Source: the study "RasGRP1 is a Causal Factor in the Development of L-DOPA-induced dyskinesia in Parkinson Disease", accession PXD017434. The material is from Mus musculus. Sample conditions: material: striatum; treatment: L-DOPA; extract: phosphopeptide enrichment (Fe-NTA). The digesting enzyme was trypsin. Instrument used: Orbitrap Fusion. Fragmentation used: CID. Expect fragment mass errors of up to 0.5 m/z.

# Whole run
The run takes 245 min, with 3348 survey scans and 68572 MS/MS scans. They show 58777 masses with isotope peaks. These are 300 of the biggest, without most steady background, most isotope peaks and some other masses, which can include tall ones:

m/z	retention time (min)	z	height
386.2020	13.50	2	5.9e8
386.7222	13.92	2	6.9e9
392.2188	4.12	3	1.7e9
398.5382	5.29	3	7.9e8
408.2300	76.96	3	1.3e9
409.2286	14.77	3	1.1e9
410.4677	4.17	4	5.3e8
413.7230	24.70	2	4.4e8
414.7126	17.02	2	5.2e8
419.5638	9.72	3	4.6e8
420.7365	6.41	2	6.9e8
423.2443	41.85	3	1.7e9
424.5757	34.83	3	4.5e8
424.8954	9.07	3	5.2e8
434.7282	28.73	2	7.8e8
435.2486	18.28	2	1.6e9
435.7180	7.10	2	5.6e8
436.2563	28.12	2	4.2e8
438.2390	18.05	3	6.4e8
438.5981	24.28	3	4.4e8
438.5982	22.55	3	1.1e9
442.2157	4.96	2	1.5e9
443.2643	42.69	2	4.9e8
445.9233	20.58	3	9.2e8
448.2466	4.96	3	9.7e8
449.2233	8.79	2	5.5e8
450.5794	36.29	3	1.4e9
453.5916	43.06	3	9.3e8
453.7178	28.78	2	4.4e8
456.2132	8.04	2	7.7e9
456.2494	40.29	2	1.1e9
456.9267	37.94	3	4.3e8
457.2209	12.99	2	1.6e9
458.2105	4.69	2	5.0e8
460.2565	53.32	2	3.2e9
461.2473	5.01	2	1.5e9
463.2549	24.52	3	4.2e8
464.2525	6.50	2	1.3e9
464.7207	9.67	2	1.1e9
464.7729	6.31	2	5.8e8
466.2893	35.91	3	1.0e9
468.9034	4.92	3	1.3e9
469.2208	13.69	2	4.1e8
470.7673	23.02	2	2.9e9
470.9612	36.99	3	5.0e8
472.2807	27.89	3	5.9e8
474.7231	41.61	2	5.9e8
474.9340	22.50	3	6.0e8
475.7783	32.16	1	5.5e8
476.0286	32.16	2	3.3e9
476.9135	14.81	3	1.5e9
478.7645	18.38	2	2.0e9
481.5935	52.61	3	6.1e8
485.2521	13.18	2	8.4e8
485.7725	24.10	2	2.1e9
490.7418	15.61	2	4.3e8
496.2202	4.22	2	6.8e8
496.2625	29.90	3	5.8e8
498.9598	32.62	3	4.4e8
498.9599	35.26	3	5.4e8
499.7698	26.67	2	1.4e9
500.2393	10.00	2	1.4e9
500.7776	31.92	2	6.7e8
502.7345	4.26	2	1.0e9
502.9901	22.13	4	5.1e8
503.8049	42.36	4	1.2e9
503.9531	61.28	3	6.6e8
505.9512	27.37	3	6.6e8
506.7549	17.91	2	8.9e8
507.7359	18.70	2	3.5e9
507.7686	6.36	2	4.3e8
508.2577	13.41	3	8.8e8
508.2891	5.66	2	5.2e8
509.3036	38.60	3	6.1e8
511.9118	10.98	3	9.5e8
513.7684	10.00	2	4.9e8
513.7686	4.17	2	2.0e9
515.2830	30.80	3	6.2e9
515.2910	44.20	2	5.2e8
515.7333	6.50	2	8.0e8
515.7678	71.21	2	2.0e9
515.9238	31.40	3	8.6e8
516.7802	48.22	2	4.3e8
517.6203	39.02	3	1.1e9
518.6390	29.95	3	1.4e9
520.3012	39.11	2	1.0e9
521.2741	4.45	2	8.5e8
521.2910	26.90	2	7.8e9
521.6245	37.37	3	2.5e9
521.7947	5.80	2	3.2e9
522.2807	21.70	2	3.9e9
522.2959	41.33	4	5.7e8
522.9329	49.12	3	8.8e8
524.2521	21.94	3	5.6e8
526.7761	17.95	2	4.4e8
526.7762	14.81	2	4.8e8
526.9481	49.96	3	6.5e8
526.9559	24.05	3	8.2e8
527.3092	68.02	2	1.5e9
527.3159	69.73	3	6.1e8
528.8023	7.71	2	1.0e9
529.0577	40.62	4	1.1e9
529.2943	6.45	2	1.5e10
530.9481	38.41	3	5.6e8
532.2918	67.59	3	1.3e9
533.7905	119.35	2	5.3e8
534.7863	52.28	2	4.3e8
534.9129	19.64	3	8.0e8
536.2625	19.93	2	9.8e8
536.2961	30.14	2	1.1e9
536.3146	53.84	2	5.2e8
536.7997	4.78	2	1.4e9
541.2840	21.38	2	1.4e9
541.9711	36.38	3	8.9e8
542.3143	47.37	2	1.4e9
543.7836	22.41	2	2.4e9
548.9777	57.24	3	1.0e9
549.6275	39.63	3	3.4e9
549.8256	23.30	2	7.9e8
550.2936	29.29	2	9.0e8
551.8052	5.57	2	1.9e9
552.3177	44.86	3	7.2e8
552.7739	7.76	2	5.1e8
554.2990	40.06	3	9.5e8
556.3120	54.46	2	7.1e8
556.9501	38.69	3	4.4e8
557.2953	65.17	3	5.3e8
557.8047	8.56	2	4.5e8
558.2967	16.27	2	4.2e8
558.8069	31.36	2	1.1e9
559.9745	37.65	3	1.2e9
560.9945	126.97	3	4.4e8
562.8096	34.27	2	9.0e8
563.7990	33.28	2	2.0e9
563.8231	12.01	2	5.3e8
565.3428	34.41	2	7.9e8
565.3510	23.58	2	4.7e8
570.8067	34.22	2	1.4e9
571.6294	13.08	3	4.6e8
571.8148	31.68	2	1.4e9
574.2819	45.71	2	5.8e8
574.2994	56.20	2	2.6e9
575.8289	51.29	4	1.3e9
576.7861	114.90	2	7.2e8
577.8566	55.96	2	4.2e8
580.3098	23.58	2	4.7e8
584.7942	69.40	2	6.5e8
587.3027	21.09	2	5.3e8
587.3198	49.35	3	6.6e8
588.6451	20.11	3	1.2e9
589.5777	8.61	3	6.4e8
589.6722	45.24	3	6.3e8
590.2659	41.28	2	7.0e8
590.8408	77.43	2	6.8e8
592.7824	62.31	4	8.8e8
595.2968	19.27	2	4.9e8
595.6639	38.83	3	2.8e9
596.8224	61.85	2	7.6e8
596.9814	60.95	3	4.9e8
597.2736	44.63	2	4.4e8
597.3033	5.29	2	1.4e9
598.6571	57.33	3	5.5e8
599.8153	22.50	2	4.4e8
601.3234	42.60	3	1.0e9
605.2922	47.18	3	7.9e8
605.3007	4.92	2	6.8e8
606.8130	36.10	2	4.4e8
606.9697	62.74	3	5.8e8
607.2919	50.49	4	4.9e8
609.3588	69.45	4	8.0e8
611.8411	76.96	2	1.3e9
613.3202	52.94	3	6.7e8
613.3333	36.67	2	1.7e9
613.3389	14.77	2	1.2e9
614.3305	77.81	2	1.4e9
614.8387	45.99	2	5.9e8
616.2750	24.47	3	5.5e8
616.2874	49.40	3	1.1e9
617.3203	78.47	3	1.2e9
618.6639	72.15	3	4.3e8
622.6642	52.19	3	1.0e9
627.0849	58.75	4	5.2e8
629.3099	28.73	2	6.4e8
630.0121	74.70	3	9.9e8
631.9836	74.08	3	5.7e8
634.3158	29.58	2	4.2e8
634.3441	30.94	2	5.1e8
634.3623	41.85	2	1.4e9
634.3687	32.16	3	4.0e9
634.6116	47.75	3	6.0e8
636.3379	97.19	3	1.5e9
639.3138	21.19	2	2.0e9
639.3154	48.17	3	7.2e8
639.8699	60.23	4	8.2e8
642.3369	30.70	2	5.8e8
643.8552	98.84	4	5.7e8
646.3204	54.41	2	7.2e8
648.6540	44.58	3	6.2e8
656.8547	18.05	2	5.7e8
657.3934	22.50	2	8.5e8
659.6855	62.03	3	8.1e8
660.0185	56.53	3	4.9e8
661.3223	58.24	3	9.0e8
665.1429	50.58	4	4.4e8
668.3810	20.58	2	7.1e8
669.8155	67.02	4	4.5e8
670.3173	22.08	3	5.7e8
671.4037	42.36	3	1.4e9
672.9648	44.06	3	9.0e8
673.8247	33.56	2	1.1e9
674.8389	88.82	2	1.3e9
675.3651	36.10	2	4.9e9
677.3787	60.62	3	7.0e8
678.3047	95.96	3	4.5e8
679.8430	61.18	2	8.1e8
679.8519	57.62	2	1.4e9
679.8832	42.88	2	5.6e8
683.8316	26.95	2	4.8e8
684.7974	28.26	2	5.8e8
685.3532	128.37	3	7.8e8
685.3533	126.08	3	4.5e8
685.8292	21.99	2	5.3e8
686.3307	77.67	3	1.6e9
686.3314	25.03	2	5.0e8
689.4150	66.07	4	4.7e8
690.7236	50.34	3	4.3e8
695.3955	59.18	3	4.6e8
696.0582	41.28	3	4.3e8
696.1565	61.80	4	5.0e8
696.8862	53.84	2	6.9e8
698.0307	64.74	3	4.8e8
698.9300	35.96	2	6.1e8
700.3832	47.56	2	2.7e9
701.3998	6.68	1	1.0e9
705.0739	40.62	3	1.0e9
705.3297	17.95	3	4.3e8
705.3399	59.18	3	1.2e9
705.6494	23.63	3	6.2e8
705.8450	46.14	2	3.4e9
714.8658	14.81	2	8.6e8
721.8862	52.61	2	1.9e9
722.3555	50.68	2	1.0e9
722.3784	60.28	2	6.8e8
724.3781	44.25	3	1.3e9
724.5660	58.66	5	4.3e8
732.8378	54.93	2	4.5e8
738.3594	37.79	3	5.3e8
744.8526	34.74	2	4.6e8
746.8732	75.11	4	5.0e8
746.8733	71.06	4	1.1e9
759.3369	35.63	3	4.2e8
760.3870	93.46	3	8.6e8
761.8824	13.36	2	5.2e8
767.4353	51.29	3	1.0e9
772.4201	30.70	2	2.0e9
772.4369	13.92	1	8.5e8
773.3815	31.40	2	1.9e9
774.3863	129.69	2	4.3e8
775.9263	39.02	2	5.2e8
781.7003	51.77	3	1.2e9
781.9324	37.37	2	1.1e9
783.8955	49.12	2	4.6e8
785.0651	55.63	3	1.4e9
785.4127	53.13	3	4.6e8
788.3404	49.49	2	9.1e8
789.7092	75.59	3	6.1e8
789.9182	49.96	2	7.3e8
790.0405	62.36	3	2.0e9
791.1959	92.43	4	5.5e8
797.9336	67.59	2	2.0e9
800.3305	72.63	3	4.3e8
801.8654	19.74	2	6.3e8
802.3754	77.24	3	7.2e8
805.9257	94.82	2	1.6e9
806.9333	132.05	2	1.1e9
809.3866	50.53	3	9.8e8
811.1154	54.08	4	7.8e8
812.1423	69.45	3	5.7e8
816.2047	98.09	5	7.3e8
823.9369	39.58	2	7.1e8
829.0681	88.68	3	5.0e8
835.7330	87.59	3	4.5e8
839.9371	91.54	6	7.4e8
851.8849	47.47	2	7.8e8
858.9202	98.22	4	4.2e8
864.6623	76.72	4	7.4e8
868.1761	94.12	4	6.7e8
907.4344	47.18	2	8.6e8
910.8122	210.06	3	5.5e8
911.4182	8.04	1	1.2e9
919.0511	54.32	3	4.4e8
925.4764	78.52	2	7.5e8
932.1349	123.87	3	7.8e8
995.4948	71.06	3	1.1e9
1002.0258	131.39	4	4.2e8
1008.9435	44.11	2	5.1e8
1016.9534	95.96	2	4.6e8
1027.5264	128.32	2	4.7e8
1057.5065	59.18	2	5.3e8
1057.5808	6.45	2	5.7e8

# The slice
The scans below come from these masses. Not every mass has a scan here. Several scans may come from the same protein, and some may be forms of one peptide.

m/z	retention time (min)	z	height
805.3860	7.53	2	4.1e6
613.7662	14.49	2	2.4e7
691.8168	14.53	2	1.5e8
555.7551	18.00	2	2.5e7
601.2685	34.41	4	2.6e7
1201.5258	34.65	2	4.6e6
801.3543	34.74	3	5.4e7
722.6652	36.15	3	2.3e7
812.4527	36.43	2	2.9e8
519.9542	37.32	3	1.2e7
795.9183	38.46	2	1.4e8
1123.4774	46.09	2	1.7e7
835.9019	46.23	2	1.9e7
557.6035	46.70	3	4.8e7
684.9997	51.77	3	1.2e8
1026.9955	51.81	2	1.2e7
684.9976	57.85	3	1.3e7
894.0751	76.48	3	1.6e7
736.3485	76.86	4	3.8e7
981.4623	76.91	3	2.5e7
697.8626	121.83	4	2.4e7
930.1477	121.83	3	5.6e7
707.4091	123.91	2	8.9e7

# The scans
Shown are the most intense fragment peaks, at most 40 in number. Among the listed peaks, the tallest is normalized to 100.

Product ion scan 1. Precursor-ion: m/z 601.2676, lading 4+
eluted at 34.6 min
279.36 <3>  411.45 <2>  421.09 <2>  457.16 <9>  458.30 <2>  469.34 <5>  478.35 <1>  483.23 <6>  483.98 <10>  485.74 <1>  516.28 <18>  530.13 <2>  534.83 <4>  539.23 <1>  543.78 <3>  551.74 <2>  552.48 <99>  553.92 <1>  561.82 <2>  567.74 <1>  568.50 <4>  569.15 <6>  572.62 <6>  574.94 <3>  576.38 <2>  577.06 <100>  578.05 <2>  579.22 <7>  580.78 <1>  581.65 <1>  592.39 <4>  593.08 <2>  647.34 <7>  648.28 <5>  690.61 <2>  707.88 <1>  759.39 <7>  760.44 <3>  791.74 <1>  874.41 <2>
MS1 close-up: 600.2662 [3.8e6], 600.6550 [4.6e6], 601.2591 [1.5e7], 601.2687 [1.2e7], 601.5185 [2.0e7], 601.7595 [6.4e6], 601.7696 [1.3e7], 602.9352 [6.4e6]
Peak annotations: 579.22 (y10++), 483.98 (y13+++ +PGH), 516.28 (y14+++ +P), 759.39 (b6-H3PO4), 577.06 (prec-H3PO4++++), 760.44 (b6-H3PO4 isotope)
Peptide candidates:
  (+229.16)-GSNSDS(+79.97)PPGHPAPAPS(+79.97)PERR (75%)
  (+229.16)-GS(+79.97)NSDSPPGHPAPAPS(+79.97)PERR (5%)
Too few site-determining ions to place the modification firmly.

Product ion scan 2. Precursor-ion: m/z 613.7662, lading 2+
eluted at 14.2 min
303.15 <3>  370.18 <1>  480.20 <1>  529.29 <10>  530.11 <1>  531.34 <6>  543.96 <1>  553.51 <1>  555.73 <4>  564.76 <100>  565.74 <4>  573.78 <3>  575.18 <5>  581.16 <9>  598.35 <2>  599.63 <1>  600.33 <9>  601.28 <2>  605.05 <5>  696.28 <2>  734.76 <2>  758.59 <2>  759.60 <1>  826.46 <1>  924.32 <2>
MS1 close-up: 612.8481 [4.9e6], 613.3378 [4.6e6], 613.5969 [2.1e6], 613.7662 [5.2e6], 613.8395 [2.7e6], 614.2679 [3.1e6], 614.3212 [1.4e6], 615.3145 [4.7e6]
Peak annotations: 303.15 (y2 +QR), 529.29 (y4 +PE), 531.34 (b3 +(+229.16)-EGD), 924.32 (b6 +S(+79.97)PE), 598.35 (y5-H3PO4), 600.33 (b4-H3PO4), 826.46 (b6-H3PO4), 564.76 (prec-H3PO4++), 530.11 (y4 isotope), 601.28 (b4-H3PO4 isotope)
Peptide candidates:
  (+229.16)-EGDS(+79.97)PEQR (90%)

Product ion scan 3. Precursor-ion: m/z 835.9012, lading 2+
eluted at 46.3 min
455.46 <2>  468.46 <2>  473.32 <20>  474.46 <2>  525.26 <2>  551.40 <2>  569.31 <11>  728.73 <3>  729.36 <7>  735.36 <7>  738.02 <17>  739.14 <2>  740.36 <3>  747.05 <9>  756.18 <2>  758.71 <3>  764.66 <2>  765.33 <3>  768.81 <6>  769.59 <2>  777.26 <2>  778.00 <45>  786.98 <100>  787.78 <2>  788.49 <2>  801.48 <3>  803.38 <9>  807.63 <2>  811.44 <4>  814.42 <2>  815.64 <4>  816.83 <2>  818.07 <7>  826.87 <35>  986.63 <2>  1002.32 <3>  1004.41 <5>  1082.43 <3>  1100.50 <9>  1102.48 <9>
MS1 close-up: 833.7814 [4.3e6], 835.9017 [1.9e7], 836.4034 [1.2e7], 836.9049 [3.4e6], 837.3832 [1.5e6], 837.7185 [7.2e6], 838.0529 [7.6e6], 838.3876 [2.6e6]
Peak annotations: 473.32 (y2 +PK(+229.16)), 1102.48 (y7), 569.31 (b3 +(+229.16)-THT), 740.36 (y5-H3PO4), 1004.41 (y7-H3PO4), 551.40 (b3-H2O), 735.36 (b5-H3PO4), 1100.50 (b8-H3PO4), 786.98 (prec-H3PO4++), 826.87 (prec-H2O++), 474.46 (y2 isotope)
Peptide candidates:
  (+229.16)-THTPS(+79.97)PTS(+79.97)PK(+229.16) (80%)
  (+229.16)-THTPS(+79.97)PT(+79.97)SPK(+229.16) (5%)
Too few site-determining ions to place the modification firmly.

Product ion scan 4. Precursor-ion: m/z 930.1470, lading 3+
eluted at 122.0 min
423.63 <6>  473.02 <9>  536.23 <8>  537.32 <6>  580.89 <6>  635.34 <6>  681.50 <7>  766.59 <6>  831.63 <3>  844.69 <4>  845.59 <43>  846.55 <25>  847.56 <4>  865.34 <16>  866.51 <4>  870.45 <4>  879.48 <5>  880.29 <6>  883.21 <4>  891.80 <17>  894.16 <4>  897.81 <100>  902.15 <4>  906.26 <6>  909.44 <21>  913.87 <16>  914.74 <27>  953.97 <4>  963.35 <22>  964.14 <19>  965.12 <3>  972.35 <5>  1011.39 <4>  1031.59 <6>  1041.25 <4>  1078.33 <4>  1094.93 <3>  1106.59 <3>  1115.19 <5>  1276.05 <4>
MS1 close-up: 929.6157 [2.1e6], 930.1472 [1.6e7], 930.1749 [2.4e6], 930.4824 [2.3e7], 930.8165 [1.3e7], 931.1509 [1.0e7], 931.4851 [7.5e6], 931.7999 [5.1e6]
Peak annotations: 536.23 (y2 +C(+57.02)K(+229.16)), 635.34 (y3 +V), 845.59 (y5 +PL), 1031.59 (y7 +SV), 580.89 (y8++ +E), 879.48 (b11++), 963.35 (b13-H2O++), 1078.33 (b16-H3PO4++), 473.02 (b4++ or y6++), 913.87 (b12-H2O++ or y14-H2O++), 914.74 (b12-NH3++ or y14-NH3++), 897.81 (prec-H3PO4+++), 846.55 (y5 isotope)
Peptide candidates:
  (+229.16)-LK(+229.16)EDS(+79.97)EAESTESVPLVC(+57.02)K(+229.16) (30%)
  (+229.16)-LK(+229.16)EDSEAESTES(+79.97)VPLVC(+57.02)K(+229.16) (30%)
  (+229.16)-LK(+229.16)EDSEAES(+79.97)TESVPLVC(+57.02)K(+229.16) (15%)
  (+229.16)-LK(+229.16)EDSEAEST(+79.97)ESVPLVC(+57.02)K(+229.16) (10%)
Too few site-determining ions to place the modification firmly.

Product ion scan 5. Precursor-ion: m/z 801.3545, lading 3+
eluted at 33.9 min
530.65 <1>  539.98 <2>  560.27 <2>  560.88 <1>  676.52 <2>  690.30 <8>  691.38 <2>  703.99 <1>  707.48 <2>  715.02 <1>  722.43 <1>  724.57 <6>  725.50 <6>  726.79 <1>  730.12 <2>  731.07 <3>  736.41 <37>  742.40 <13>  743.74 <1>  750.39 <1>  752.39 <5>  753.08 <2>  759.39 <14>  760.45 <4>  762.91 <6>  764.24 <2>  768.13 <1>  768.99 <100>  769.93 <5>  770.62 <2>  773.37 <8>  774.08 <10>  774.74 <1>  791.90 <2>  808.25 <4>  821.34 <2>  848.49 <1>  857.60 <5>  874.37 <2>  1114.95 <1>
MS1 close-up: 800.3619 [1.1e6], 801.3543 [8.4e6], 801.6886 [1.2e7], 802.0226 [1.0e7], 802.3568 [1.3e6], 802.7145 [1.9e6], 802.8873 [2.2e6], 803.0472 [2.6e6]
Peak annotations: 690.30 (b5), 857.60 (b6 +S(+79.97)), 808.25 (y15-H3PO4++), 759.39 (b6-H3PO4), 742.40 (b14-H3PO4++), 768.99 (prec-H3PO4+++), 691.38 (b5 isotope), 760.45 (b6-H3PO4 isotope)
Peptide candidates:
  (+229.16)-GSNSDS(+79.97)PPGHPAPAPS(+79.97)PERR (65%)
  (+229.16)-GS(+79.97)NSDSPPGHPAPAPS(+79.97)PERR (15%)
  (+229.16)-GSNS(+79.97)DSPPGHPAPAPS(+79.97)PERR (5%)
Too few site-determining ions to place the modification firmly.

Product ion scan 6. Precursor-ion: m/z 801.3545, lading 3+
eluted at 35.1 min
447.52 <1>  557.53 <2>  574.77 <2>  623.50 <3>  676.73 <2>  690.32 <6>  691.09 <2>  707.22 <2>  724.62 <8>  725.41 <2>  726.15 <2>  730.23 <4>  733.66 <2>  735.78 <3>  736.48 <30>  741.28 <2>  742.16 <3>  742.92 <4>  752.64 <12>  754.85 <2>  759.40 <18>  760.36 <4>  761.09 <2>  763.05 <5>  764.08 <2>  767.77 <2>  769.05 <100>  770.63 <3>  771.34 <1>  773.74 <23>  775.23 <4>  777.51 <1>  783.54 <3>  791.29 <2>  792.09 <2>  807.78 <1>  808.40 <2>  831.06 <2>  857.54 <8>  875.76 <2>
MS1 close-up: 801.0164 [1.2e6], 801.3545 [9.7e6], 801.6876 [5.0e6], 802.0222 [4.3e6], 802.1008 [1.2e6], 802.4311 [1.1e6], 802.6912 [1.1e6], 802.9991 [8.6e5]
Peak annotations: 773.74 (y14++), 857.54 (b6), 759.40 (b6-H3PO4), 769.05 (prec-H3PO4+++), 760.36 (b6-H3PO4 isotope)
Peptide candidates:
  (+229.16)-GSNSDS(+79.97)PPGHPAPAPS(+79.97)PERR (85%)

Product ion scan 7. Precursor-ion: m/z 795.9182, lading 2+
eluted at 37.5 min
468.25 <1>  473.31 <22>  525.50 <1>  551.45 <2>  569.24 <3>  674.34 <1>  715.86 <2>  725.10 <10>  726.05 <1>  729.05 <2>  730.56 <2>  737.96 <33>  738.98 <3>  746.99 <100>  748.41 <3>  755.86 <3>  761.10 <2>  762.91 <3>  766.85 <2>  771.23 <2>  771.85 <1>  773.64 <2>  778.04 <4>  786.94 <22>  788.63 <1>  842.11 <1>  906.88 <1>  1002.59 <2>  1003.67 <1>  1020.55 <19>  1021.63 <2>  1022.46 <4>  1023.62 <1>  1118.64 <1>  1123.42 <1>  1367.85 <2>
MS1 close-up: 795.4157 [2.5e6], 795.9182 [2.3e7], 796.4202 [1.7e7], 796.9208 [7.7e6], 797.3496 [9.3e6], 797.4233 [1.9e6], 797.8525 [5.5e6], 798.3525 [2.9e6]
Peak annotations: 473.31 (y2 +PK(+229.16)), 1022.46 (y7), 569.24 (b3 +(+229.16)-THT), 551.45 (b3-H2O), 1020.55 (b8-H3PO4), 746.99 (prec-H3PO4++), 786.94 (prec-H2O++), 1021.63 (b8-H3PO4 isotope), 1023.62 (y7 isotope)
Peptide candidates:
  (+229.16)-THTPSPTS(+79.97)PK(+229.16) (65%)
  (+229.16)-THTPS(+79.97)PTSPK(+229.16) (20%)
Too few site-determining ions to place the modification firmly.

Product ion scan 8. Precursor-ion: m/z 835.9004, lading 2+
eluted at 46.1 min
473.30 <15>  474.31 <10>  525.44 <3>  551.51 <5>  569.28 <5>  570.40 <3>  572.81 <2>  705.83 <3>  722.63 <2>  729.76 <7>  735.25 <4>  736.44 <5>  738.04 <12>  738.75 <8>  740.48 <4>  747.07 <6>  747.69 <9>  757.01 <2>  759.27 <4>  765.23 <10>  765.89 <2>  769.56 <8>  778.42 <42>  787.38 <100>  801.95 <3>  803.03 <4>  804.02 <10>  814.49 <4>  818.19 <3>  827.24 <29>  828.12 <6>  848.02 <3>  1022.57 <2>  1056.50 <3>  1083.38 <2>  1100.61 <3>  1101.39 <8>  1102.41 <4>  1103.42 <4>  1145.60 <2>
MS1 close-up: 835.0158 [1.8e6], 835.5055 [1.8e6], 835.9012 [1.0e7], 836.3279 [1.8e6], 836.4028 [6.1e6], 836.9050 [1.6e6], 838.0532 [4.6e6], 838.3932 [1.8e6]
Peak annotations: 473.30 (y2 +PK(+229.16)), 569.28 (b3 +(+229.16)-THT), 740.48 (y5-H3PO4), 735.25 (b5-H3PO4), 1100.61 (b8-H3PO4), 787.38 (prec-H3PO4++)
Peptide candidates:
  (+229.16)-THTPS(+79.97)PTS(+79.97)PK(+229.16) (35%)
  (+229.16)-THT(+79.97)PSPTS(+79.97)PK(+229.16) (30%)
  (+229.16)-T(+79.97)HTPSPTS(+79.97)PK(+229.16) (15%)
Too few site-determining ions to place the modification firmly.

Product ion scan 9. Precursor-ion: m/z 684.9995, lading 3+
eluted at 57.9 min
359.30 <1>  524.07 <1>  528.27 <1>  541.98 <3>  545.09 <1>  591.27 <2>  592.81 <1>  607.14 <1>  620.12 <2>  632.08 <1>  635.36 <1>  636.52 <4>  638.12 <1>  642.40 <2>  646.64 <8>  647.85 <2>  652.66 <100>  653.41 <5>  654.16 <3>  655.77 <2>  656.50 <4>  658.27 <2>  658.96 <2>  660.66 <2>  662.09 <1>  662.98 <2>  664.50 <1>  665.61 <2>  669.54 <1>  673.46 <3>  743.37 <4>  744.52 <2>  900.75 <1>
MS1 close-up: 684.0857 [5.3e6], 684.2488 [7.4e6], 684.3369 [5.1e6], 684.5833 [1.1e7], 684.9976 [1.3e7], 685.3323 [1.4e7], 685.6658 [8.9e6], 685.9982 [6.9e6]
Peak annotations: 673.46 (b5), 591.27 (b10-H3PO4++), 743.37 (b12-H2O++), 652.66 (prec-H3PO4+++)
Peptide candidates:
  (+229.16)-AGALMARPNS(+79.97)PQSSGSGR (50%)
  (+229.16)-AGALMARPNSPQSS(+79.97)GSGR (15%)
  (+229.16)-AGALMARPNSPQS(+79.97)SGSGR (15%)
  (+229.16)-AGALMARPNSPQSSGS(+79.97)GR (10%)
Too few site-determining ions to place the modification firmly.

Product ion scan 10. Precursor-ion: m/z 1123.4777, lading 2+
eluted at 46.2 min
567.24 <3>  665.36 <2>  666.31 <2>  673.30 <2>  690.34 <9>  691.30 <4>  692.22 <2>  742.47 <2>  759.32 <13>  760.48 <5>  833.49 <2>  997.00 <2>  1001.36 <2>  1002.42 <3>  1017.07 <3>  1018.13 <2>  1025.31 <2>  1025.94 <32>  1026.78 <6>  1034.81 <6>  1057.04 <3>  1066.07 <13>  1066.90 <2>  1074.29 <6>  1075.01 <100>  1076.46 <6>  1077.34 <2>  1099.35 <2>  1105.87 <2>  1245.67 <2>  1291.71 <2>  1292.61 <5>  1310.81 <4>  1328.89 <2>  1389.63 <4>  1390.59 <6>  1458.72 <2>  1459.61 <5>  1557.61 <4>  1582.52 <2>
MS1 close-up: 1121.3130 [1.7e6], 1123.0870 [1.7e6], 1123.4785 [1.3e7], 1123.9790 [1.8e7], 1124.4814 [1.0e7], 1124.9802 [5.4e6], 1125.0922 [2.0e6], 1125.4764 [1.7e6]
Peak annotations: 665.36 (y5), 1001.36 (y9), 1292.61 (y12 +PGH), 1389.63 (y13 +P), 690.34 (b5), 567.24 (y5-H3PO4), 1291.71 (y13-H3PO4), 1458.72 (y14-H3PO4), 673.30 (b5-NH3), 759.32 (b6-H3PO4), 691.30 (b5 isotope), 760.48 (b6-H3PO4 isotope)
Peptide candidates:
  (+229.16)-GSNSDS(+79.97)PPGHPAPAPS(+79.97)PER (90%)

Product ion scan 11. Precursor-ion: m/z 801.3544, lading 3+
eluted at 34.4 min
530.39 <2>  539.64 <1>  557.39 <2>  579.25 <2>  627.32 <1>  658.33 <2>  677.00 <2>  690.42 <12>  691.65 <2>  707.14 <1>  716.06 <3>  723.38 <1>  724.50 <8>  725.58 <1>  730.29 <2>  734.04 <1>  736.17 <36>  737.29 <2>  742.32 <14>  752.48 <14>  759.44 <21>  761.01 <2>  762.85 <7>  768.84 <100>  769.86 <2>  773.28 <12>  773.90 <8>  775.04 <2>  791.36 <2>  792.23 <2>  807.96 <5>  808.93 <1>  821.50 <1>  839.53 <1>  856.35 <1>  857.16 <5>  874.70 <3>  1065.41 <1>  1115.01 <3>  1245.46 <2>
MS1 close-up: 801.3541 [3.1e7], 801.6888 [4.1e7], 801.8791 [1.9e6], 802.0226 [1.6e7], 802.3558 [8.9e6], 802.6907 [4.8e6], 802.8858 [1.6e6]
Peak annotations: 773.28 (y14++), 690.42 (b5), 716.06 (y13-H2O++), 807.96 (y15-H3PO4++), 759.44 (b6-H3PO4), 742.32 (b14-H3PO4++), 874.70 (b16-H3PO4++), 724.50 (y5 or y14-H3PO4++), 768.84 (prec-H3PO4+++)
Peptide candidates:
  (+229.16)-GSNSDS(+79.97)PPGHPAPAPS(+79.97)PERR (98%)

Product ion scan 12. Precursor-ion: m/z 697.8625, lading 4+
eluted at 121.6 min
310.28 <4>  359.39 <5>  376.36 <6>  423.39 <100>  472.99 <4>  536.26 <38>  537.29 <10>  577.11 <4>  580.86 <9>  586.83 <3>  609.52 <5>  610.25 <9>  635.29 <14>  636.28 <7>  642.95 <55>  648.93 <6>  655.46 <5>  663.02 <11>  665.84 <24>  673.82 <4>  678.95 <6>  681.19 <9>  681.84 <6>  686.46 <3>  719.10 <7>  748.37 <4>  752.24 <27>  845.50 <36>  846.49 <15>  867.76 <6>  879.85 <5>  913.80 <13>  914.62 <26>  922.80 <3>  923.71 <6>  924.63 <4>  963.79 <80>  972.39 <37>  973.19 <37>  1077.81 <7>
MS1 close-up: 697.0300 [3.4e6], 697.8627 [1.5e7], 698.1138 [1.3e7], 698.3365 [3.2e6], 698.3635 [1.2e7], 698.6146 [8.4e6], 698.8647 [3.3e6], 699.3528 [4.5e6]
Peak annotations: 376.36 (y1 +K(+229.16)), 536.26 (y2 +C(+57.02)), 635.29 (y3 +V), 748.37 (y4 +L), 845.50 (y5 +P), 423.39 (y5++), 580.86 (b6++), 681.19 (b8++ +AE), 972.39 (b13++), 665.84 (y10-H3PO4++), 923.71 (b13-H3PO4++), 913.80 (y14-H2O++ or b12-H2O++), 537.29 (y2 isotope), 636.28 (y3 isotope), 846.49 (y5 isotope)
Peptide candidates:
  (+229.16)-LK(+229.16)EDSEAESTES(+79.97)VPLVC(+57.02)K(+229.16) (50%)
  (+229.16)-LK(+229.16)EDSEAES(+79.97)TESVPLVC(+57.02)K(+229.16) (20%)
  (+229.16)-LK(+229.16)EDSEAEST(+79.97)ESVPLVC(+57.02)K(+229.16) (20%)
Too few site-determining ions to place the modification firmly.

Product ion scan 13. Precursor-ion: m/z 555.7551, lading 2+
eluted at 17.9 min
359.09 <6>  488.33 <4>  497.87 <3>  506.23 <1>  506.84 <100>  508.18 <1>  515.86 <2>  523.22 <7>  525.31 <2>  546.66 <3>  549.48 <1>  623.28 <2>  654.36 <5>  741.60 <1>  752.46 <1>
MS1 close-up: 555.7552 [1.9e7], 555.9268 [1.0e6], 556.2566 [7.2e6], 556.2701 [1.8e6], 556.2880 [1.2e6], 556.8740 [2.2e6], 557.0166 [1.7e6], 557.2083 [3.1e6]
Peak annotations: 488.33 (b2 +(+229.16)-EE), 525.31 (y5-H3PO4), 506.84 (prec-H3PO4++), 546.66 (prec-H2O++)
Peptide candidates:
  (+229.16)-EEPS(+79.97)PSR (50%)
  (+229.16)-EEPSPS(+79.97)R (10%)
Too few site-determining ions to place the modification firmly.

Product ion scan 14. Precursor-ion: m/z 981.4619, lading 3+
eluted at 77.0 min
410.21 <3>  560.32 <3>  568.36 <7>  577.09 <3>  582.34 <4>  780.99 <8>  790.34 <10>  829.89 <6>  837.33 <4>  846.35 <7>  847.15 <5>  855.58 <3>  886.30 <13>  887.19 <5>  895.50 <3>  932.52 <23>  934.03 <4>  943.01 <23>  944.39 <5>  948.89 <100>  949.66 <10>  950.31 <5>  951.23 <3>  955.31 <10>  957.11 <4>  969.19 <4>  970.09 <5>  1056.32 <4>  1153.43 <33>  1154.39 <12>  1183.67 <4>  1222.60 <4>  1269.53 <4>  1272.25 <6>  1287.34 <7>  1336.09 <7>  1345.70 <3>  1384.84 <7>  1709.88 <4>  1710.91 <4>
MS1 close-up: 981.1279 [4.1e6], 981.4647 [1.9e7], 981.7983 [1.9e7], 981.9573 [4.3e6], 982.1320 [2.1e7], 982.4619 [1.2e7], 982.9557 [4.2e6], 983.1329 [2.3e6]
Peak annotations: 1056.32 (y9), 1153.43 (y10 +P), 1709.88 (y15), 1384.84 (b20++), 837.33 (y7-H2O), 410.21 (b3-H3PO4++), 829.89 (b10-H2O++), 886.30 (b11-H2O++), 1222.60 (b18-H3PO4++), 1287.34 (b19-H3PO4++), 790.34 (b10-H3PO4++ or y14-NH3++), 948.89 (prec-H3PO4+++), 1154.39 (y10 isotope), 1710.91 (y15 isotope)
Peptide candidates:
  (+229.16)-K(+229.16)YS(+79.97)NSDNVETIPNSGHMEEPR (55%)
  (+229.16)-K(+229.16)YSNS(+79.97)DNVETIPNSGHMEEPR (40%)
Too few site-determining ions to place the modification firmly.

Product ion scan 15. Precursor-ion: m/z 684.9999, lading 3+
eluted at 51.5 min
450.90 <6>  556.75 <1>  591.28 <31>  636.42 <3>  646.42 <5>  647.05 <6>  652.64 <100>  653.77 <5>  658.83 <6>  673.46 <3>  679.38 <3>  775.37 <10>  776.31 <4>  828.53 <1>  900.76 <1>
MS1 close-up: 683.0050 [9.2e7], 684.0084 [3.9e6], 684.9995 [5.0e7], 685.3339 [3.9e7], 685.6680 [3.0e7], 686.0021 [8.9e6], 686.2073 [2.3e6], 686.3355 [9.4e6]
Peak annotations: 775.37 (y8), 673.46 (b5), 450.90 (b7++ +AR), 646.42 (y12-H2O++), 591.28 (b10-H3PO4++), 652.64 (prec-H3PO4+++), 776.31 (y8 isotope)
Peptide candidates:
  (+229.16)-AGALMARPNS(+79.97)PQSSGSGR (55%)

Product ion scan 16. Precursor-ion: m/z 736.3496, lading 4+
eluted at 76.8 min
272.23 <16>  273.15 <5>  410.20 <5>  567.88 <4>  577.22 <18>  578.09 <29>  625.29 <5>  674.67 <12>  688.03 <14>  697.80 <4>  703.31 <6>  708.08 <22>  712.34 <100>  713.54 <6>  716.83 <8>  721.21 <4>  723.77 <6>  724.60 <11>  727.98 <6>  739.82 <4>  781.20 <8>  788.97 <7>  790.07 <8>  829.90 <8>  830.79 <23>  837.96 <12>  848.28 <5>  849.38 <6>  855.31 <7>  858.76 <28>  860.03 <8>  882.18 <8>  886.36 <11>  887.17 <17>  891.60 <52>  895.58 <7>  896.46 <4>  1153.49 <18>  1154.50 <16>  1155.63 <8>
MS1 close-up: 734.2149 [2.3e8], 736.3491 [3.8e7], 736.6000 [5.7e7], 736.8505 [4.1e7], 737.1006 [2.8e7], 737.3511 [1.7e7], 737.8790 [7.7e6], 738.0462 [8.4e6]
Peak annotations: 272.23 (y2 +PR), 1153.49 (y10), 577.22 (y10++), 723.77 (b8++), 410.20 (b3-H3PO4++), 829.90 (b10-H2O++), 886.36 (b11-H2O++), 858.76 (b19-H3PO4+++), 674.67 (b7++ or b8-H3PO4++), 712.34 (prec-H3PO4++++), 1154.50 (y10 isotope)
Peptide candidates:
  (+229.16)-K(+229.16)YS(+79.97)NSDNVETIPNSGHMEEPR (70%)
  (+229.16)-K(+229.16)YSNS(+79.97)DNVETIPNSGHMEEPR (25%)
Too few site-determining ions to place the modification firmly.

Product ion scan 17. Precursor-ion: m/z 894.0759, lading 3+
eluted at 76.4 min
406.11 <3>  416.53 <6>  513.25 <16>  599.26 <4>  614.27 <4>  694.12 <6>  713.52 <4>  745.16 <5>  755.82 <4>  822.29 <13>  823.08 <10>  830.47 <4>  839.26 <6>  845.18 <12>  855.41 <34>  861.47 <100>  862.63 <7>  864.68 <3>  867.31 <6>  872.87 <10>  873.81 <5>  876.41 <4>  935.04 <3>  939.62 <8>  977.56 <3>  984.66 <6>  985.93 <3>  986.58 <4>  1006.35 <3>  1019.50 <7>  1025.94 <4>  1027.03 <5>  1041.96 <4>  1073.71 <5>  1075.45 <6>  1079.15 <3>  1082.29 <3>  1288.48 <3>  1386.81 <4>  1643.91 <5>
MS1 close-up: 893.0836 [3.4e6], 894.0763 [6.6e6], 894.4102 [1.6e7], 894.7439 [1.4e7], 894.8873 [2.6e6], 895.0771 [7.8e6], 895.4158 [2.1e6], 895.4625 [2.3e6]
Peak annotations: 513.25 (y4), 713.52 (y6 +TV), 1073.71 (y10), 1386.81 (y13 +PSE), 1643.91 (y15 +PC(+57.02)), 822.29 (y15++), 872.87 (y16++ +T), 984.66 (b16++), 939.62 (b7-H3PO4), 1019.50 (b7-H2O), 599.26 (b9-H3PO4++), 985.93 (b17-H3PO4++), 861.47 (prec-H3PO4+++)
Peptide candidates:
  (+229.16)-SVSES(+79.97)HTPC(+57.02)PSESTGDTVPLQR (30%)
  (+229.16)-S(+79.97)VSESHTPC(+57.02)PSESTGDTVPLQR (25%)
  (+229.16)-SVS(+79.97)ESHTPC(+57.02)PSESTGDTVPLQR (25%)
  (+229.16)-SVSESHT(+79.97)PC(+57.02)PSESTGDTVPLQR (10%)
Too few site-determining ions to place the modification firmly.

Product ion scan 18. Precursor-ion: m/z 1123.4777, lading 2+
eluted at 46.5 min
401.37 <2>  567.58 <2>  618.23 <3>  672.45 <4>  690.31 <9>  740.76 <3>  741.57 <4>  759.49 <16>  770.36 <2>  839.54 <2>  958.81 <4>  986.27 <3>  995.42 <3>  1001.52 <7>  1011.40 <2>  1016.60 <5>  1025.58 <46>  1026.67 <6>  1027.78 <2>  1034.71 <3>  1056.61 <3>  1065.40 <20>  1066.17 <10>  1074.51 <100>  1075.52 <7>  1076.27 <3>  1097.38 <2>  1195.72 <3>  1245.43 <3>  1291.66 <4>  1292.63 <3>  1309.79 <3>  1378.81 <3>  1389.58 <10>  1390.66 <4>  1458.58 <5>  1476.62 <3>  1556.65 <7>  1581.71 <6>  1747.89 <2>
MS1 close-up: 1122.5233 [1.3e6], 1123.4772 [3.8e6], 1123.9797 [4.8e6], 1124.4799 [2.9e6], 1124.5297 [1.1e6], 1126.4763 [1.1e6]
Same precursor as scan 10 and at about the same time. Shared peaks include that scan's b5, y9 and y13.
Peak annotations: 401.37 (y3 +PER), 1001.52 (y9), 1389.58 (y13), 1556.65 (y14 +S(+79.97)), 690.31 (b5), 1245.43 (b10), 1581.71 (b14), 1291.66 (y13-H3PO4), 1458.58 (y14-H3PO4), 672.45 (b5-H2O), 759.49 (b6-H3PO4), 1747.89 (b16-H3PO4), 1074.51 (prec-H3PO4++), 1390.66 (y13 isotope)
Peptide candidates:
  (+229.16)-GSNSDS(+79.97)PPGHPAPAPS(+79.97)PER (70%)
  (+229.16)-GS(+79.97)NSDSPPGHPAPAPS(+79.97)PER (10%)
  (+229.16)-GSNS(+79.97)DSPPGHPAPAPS(+79.97)PER (5%)
Too few site-determining ions to place the modification firmly.

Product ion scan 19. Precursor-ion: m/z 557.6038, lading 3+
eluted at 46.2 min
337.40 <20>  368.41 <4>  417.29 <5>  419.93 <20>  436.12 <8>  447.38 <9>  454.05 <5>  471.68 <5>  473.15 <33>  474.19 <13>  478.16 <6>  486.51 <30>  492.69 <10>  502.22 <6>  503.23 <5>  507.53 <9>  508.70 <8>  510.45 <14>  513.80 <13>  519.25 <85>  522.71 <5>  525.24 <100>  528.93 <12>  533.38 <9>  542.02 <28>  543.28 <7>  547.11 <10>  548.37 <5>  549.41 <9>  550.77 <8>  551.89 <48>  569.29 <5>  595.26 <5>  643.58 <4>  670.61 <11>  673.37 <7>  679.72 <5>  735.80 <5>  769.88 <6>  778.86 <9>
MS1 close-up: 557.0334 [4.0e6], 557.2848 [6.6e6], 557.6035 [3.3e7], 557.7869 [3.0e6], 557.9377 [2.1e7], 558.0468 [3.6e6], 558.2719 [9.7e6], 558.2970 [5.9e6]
Peak annotations: 473.15 (y2 +PK(+229.16)), 419.93 (y5++ +PTS(+79.97)), 670.61 (y9++), 569.29 (b3 +(+229.16)-THT), 643.58 (y4-H3PO4), 368.41 (b5-H3PO4++), 507.53 (b7-H2O++), 550.77 (b8-H3PO4++), 525.24 (prec-H3PO4+++), 474.19 (y2 isotope)
Peptide candidates:
  (+229.16)-THTPS(+79.97)PTS(+79.97)PK(+229.16) (90%)

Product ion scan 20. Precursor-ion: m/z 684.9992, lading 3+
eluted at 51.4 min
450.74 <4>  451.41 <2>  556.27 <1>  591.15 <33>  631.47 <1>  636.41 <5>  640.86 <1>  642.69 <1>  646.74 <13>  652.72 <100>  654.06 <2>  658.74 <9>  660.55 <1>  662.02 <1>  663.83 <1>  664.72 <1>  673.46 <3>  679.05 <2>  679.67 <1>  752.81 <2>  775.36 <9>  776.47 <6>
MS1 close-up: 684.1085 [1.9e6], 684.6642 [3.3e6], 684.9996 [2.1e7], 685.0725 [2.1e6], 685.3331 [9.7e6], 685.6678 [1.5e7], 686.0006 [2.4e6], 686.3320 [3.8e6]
Peak annotations: 775.36 (y8), 673.46 (b5), 450.74 (b7++ +AR), 591.15 (b10-H3PO4++), 646.74 (y12-NH3++ or y12-H2O++), 652.72 (prec-H3PO4+++), 679.05 (prec-H2O+++), 776.47 (y8 isotope)
Peptide candidates:
  (+229.16)-AGALMARPNS(+79.97)PQSSGSGR (85%)

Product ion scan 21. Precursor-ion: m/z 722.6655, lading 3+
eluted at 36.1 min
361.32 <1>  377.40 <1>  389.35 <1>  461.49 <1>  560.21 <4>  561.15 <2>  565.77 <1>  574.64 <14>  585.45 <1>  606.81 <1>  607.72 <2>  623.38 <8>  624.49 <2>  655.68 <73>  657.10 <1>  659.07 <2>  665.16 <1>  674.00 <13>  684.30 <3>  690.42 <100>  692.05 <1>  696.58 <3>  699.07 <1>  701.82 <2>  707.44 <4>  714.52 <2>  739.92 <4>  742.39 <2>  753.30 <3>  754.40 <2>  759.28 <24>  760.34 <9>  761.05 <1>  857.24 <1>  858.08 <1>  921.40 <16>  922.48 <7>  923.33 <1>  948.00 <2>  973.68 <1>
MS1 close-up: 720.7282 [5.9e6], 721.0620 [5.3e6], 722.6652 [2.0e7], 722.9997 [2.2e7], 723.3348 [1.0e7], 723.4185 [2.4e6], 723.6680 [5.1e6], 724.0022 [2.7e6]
Peak annotations: 753.30 (y7), 921.40 (y9 +PA), 655.68 (y13++), 560.21 (y16+++ +SDS(+79.97)), 759.28 (b6-H3PO4), 574.64 (b10-H3PO4++), 760.34 (b6-H3PO4 isotope), 922.48 (y9 isotope)
Peptide candidates:
  (+229.16)-GSNSDS(+79.97)PPGHPAPAPSPER (85%)

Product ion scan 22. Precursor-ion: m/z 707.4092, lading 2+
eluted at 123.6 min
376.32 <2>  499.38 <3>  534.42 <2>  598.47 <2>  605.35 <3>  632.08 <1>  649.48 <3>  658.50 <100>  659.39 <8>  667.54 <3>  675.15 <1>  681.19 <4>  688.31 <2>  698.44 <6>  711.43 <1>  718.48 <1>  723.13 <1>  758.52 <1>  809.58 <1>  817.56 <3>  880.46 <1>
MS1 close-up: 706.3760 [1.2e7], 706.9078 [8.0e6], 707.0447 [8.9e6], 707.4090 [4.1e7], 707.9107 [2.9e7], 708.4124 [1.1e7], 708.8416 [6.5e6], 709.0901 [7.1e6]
Peak annotations: 376.32 (y1 +K(+229.16)), 534.42 (y3 +SA), 605.35 (y4 +A), 817.56 (y6 +VI), 880.46 (b6), 499.38 (b3-H3PO4), 598.47 (b4-H3PO4), 711.43 (b5-H3PO4), 658.50 (prec-H3PO4++), 698.44 (prec-H2O++)
Peptide candidates:
  (+229.16)-SLS(+79.97)VIASAK(+229.16) (55%)
  (+229.16)-S(+79.97)LSVIASAK(+229.16) (45%)
Too few site-determining ions to place the modification firmly.

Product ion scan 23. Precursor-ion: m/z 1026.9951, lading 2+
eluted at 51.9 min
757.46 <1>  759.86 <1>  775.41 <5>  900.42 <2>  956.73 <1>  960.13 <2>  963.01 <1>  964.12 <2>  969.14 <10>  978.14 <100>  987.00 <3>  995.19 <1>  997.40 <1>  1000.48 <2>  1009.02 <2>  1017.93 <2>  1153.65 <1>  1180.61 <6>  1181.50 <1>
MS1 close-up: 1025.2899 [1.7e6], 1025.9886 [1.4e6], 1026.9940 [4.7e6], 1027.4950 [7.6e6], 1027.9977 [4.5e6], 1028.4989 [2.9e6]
Peak annotations: 775.41 (y8), 1180.61 (b10-H3PO4), 978.14 (prec-H3PO4++), 1181.50 (b10-H3PO4 isotope)
Peptide candidates:
  (+229.16)-AGALMARPNS(+79.97)PQSSGSGR (55%)

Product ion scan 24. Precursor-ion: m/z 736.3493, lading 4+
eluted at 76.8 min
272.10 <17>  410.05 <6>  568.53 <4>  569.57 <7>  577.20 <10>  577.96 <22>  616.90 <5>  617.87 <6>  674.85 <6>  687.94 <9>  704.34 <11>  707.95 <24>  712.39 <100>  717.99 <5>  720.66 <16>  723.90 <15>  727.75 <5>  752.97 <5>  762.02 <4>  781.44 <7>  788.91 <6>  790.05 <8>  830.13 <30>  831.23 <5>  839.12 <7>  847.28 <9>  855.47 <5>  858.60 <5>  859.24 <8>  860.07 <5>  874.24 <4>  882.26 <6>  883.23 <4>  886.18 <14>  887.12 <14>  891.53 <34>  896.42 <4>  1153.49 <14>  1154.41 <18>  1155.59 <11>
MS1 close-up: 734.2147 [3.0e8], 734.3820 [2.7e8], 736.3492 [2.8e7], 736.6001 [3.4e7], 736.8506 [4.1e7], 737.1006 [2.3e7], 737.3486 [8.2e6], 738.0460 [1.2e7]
Peak annotations: 272.10 (y2 +PR), 1153.49 (y10), 577.20 (y10++), 723.90 (b8++), 839.12 (b10++ +ET), 891.53 (b19+++), 781.44 (y6-NH3), 830.13 (b10-H2O++), 858.60 (b19-H3PO4+++)
Peptide candidates:
  (+229.16)-K(+229.16)YS(+79.97)NSDNVETIPNSGHMEEPR (60%)
  (+229.16)-K(+229.16)YSNS(+79.97)DNVETIPNSGHMEEPR (25%)
Too few site-determining ions to place the modification firmly.

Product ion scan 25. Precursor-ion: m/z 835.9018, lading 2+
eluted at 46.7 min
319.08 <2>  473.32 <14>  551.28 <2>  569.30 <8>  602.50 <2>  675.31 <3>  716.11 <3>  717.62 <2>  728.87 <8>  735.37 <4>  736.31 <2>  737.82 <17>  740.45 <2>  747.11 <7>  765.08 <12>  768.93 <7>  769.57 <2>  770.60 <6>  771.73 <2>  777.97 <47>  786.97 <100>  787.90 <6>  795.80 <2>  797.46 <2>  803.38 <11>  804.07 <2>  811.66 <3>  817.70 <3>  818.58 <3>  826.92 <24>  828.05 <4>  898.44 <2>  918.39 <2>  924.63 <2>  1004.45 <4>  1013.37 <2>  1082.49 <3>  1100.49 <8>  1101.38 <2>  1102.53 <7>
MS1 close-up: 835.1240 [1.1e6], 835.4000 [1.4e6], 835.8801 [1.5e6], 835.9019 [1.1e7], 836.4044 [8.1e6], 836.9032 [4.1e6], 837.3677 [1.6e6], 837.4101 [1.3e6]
Peak annotations: 473.32 (y2 +PK(+229.16)), 1102.53 (y7), 602.50 (y8++ +T), 569.30 (b3 +(+229.16)-THT), 740.45 (y5-H3PO4), 1004.45 (y7-H3PO4), 551.28 (b3-H2O), 735.37 (b5-H3PO4), 1013.37 (b7-H2O), 1100.49 (b8-H3PO4), 786.97 (prec-H3PO4++), 826.92 (prec-H2O++), 736.31 (b5-H3PO4 isotope), 1101.38 (b8-H3PO4 isotope)
Peptide candidates:
  (+229.16)-THTPS(+79.97)PTS(+79.97)PK(+229.16) (55%)
  (+229.16)-THTPSPT(+79.97)S(+79.97)PK(+229.16) (15%)
  (+229.16)-THT(+79.97)PSPTS(+79.97)PK(+229.16) (10%)
  (+229.16)-THTPS(+79.97)PT(+79.97)SPK(+229.16) (5%)
Too few site-determining ions to place the modification firmly.

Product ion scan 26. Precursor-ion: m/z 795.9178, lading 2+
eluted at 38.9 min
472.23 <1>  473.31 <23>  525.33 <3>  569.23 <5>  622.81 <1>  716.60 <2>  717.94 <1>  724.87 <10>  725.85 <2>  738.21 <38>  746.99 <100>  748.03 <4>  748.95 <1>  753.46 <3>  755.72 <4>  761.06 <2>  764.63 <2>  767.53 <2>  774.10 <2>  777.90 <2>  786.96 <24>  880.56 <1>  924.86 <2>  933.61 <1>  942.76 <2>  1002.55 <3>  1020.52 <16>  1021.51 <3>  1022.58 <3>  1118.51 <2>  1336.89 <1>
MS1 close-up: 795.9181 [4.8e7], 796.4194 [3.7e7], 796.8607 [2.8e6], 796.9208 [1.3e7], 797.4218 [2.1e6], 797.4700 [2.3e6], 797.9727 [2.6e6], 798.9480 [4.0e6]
Peak annotations: 473.31 (y2 +PK(+229.16)), 569.23 (b3 +(+229.16)-THT), 753.46 (b5 +PS), 1118.51 (b8 +PTS(+79.97)), 1020.52 (b8-H3PO4), 746.99 (prec-H3PO4++), 786.96 (prec-H2O++), 1021.51 (b8-H3PO4 isotope)
Peptide candidates:
  (+229.16)-THTPSPTS(+79.97)PK(+229.16) (80%)
  (+229.16)-THTPSPT(+79.97)SPK(+229.16) (5%)
Too few site-determining ions to place the modification firmly.

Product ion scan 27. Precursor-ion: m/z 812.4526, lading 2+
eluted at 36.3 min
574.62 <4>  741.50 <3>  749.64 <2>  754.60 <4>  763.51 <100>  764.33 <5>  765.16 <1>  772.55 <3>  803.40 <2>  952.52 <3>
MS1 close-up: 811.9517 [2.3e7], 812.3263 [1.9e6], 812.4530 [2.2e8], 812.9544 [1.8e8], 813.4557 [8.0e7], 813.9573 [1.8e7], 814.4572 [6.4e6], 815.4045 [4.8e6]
Peak annotations: 741.50 (y4), 952.52 (b7-H3PO4), 763.51 (prec-H3PO4++), 803.40 (prec-H2O++)
Peptide candidates:
  (+229.16)-AQGQIRS(+79.97)PTK(+229.16) (60%)

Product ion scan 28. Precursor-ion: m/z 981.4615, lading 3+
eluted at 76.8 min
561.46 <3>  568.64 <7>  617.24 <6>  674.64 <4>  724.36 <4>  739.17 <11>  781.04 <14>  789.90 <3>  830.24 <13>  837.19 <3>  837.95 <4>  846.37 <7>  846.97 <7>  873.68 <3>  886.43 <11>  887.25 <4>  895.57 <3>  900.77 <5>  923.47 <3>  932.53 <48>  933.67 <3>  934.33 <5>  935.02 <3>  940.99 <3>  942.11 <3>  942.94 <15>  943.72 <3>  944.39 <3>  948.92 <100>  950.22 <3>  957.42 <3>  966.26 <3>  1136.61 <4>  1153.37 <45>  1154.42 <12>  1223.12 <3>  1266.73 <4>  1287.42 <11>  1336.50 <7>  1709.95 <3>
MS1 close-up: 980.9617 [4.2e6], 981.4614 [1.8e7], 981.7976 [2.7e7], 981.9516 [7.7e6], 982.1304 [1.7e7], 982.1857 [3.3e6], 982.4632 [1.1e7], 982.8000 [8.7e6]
Peak annotations: 1153.37 (y10), 1266.73 (y11 +I), 1709.95 (y15), 617.24 (b6++), 739.17 (b9-H3PO4++), 886.43 (b11-H2O++), 935.02 (b12-H2O++), 1287.42 (b19-H3PO4++), 830.24 (b10-H2O++ or b10-NH3++), 948.92 (prec-H3PO4+++), 1154.42 (y10 isotope)
Peptide candidates:
  (+229.16)-K(+229.16)YS(+79.97)NSDNVETIPNSGHMEEPR (55%)
  (+229.16)-K(+229.16)YSNS(+79.97)DNVETIPNSGHMEEPR (35%)
Too few site-determining ions to place the modification firmly.

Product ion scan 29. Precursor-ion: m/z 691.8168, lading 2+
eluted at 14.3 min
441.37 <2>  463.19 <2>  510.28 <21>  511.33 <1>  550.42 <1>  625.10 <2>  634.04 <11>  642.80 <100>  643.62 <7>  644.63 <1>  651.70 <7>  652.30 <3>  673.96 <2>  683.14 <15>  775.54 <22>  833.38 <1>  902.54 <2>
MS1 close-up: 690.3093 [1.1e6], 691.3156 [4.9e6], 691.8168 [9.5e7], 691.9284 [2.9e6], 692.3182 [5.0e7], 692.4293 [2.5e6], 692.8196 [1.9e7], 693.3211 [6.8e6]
Peak annotations: 775.54 (y8), 510.28 (b3-H3PO4), 902.54 (b6-H2O), 642.80 (prec-H3PO4++), 683.14 (prec-H2O++), 511.33 (b3-H3PO4 isotope)
Peptide candidates:
  (+229.16)-PNS(+79.97)PQSSGSGR (50%)

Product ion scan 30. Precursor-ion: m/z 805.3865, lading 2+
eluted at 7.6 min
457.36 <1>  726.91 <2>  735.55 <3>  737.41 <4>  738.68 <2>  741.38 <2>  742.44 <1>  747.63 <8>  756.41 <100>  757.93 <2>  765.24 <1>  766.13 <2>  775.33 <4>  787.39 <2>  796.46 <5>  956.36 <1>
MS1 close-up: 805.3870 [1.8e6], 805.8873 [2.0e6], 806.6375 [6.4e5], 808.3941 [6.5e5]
Peak annotations: 775.33 (y8), 737.41 (b5-H3PO4), 756.41 (prec-H3PO4++), 796.46 (prec-H2O++)
Peptide candidates:
  (+229.16)-ARPNS(+79.97)PQSSGSGR (50%)

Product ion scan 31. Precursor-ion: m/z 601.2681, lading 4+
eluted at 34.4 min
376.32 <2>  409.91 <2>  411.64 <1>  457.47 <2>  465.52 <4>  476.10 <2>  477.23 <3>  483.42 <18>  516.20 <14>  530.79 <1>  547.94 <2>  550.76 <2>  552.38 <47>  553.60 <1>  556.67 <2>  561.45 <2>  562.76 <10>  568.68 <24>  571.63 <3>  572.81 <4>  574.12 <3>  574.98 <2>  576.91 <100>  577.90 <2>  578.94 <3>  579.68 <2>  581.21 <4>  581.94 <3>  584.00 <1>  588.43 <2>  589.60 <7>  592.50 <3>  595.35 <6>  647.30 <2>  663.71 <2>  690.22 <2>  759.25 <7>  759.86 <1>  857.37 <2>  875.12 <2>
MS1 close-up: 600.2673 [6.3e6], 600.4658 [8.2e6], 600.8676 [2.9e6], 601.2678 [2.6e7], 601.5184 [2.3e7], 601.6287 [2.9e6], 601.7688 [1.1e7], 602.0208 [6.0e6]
Peak annotations: 516.20 (y14+++), 759.25 (b6-H3PO4), 574.12 (b10-H3PO4++), 483.42 (y14-H3PO4+++ or y13+++), 576.91 (prec-H3PO4++++)
Peptide candidates:
  (+229.16)-GSNSDS(+79.97)PPGHPAPAPS(+79.97)PERR (80%)

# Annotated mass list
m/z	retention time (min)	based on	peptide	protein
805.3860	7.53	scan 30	(+229.16)-ARPNS(+79.97)PQSSGSGR (uncertain)	Ankrd63, if the peptide is right
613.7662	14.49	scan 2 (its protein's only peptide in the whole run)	(+229.16)-EGDS(+79.97)PEQR	Mitochondrial protein C2orf69 homolog (Q9D9H8) (rests on one peptide)
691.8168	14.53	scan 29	(+229.16)-PNS(+79.97)PQSSGSGR (uncertain)	Ankrd63, if the peptide is right
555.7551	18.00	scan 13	(+229.16)-EEPS(+79.97)PSR (uncertain)	Cap2, if the peptide is right
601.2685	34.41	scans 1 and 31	(+229.16)-GSNSDS(+79.97)PPGHPAPAPS(+79.97)PERR (uncertain)	Ankrd63, if the peptide is right
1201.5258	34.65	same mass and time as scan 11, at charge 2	(+229.16)-GSNSDS(+79.97)PPGHPAPAPS(+79.97)PERR	Ankrd63
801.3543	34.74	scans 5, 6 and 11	(+229.16)-GSNSDS(+79.97)PPGHPAPAPS(+79.97)PERR	Ankrd63
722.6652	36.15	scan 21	(+229.16)-GSNSDS(+79.97)PPGHPAPAPSPER	Ankrd63
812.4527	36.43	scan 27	(+229.16)-AQGQIRS(+79.97)PTK(+229.16) (uncertain)	Cap2, if the peptide is right
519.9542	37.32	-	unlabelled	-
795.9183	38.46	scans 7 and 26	(+229.16)-THTPSPTS(+79.97)PK(+229.16) (site uncertain)	Cap2
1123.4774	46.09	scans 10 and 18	(+229.16)-GSNSDS(+79.97)PPGHPAPAPS(+79.97)PER	Ankrd63
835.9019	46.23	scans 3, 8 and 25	(+229.16)-THTPS(+79.97)PTS(+79.97)PK(+229.16) (site uncertain)	Cap2
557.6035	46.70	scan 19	(+229.16)-THTPS(+79.97)PTS(+79.97)PK(+229.16)	Cap2
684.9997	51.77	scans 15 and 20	(+229.16)-AGALMARPNS(+79.97)PQSSGSGR	Ankrd63
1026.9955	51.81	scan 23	(+229.16)-AGALMARPNS(+79.97)PQSSGSGR (uncertain)	Ankrd63, if the peptide is right
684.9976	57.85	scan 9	(+229.16)-AGALMARPNS(+79.97)PQSSGSGR (site uncertain)	Ankrd63
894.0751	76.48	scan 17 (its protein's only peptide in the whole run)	(+229.16)-SVSES(+79.97)HTPC(+57.02)PSESTGDTVPLQR (site uncertain)	Tbc1d22a (rests on one peptide)
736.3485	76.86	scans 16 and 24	(+229.16)-K(+229.16)YS(+79.97)NSDNVETIPNSGHMEEPR (site uncertain)	Gpr158
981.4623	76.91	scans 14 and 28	(+229.16)-K(+229.16)YS(+79.97)NSDNVETIPNSGHMEEPR (site uncertain)	Gpr158
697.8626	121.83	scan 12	(+229.16)-LK(+229.16)EDSEAESTES(+79.97)VPLVC(+57.02)K(+229.16) (site uncertain)	Gpr158
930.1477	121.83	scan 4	(+229.16)-LK(+229.16)EDS(+79.97)EAESTESVPLVC(+57.02)K(+229.16) (site uncertain)	Gpr158
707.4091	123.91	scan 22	(+229.16)-SLS(+79.97)VIASAK(+229.16) (site uncertain)	Gpr158

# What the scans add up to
- Scans 1, 5, 6, 9, 10, 11, 18, 20 and 21: 3 peptides of Ankyrin repeat domain-containing protein 63 (Ankrd63, A2ARS0). These scans cover residues 188-207 and 284-301 of its 390 residues. Scans 15, 23, 29, 30 and 31 may belong here too.
- Scans 4, 12, 14, 16, 22, 24 and 28: 3 peptides of Metabotropic glycine receptor (Gpr158, Q8C419). These scans cover residues 861-878, 902-910 and 942-962 of its 1200 residues.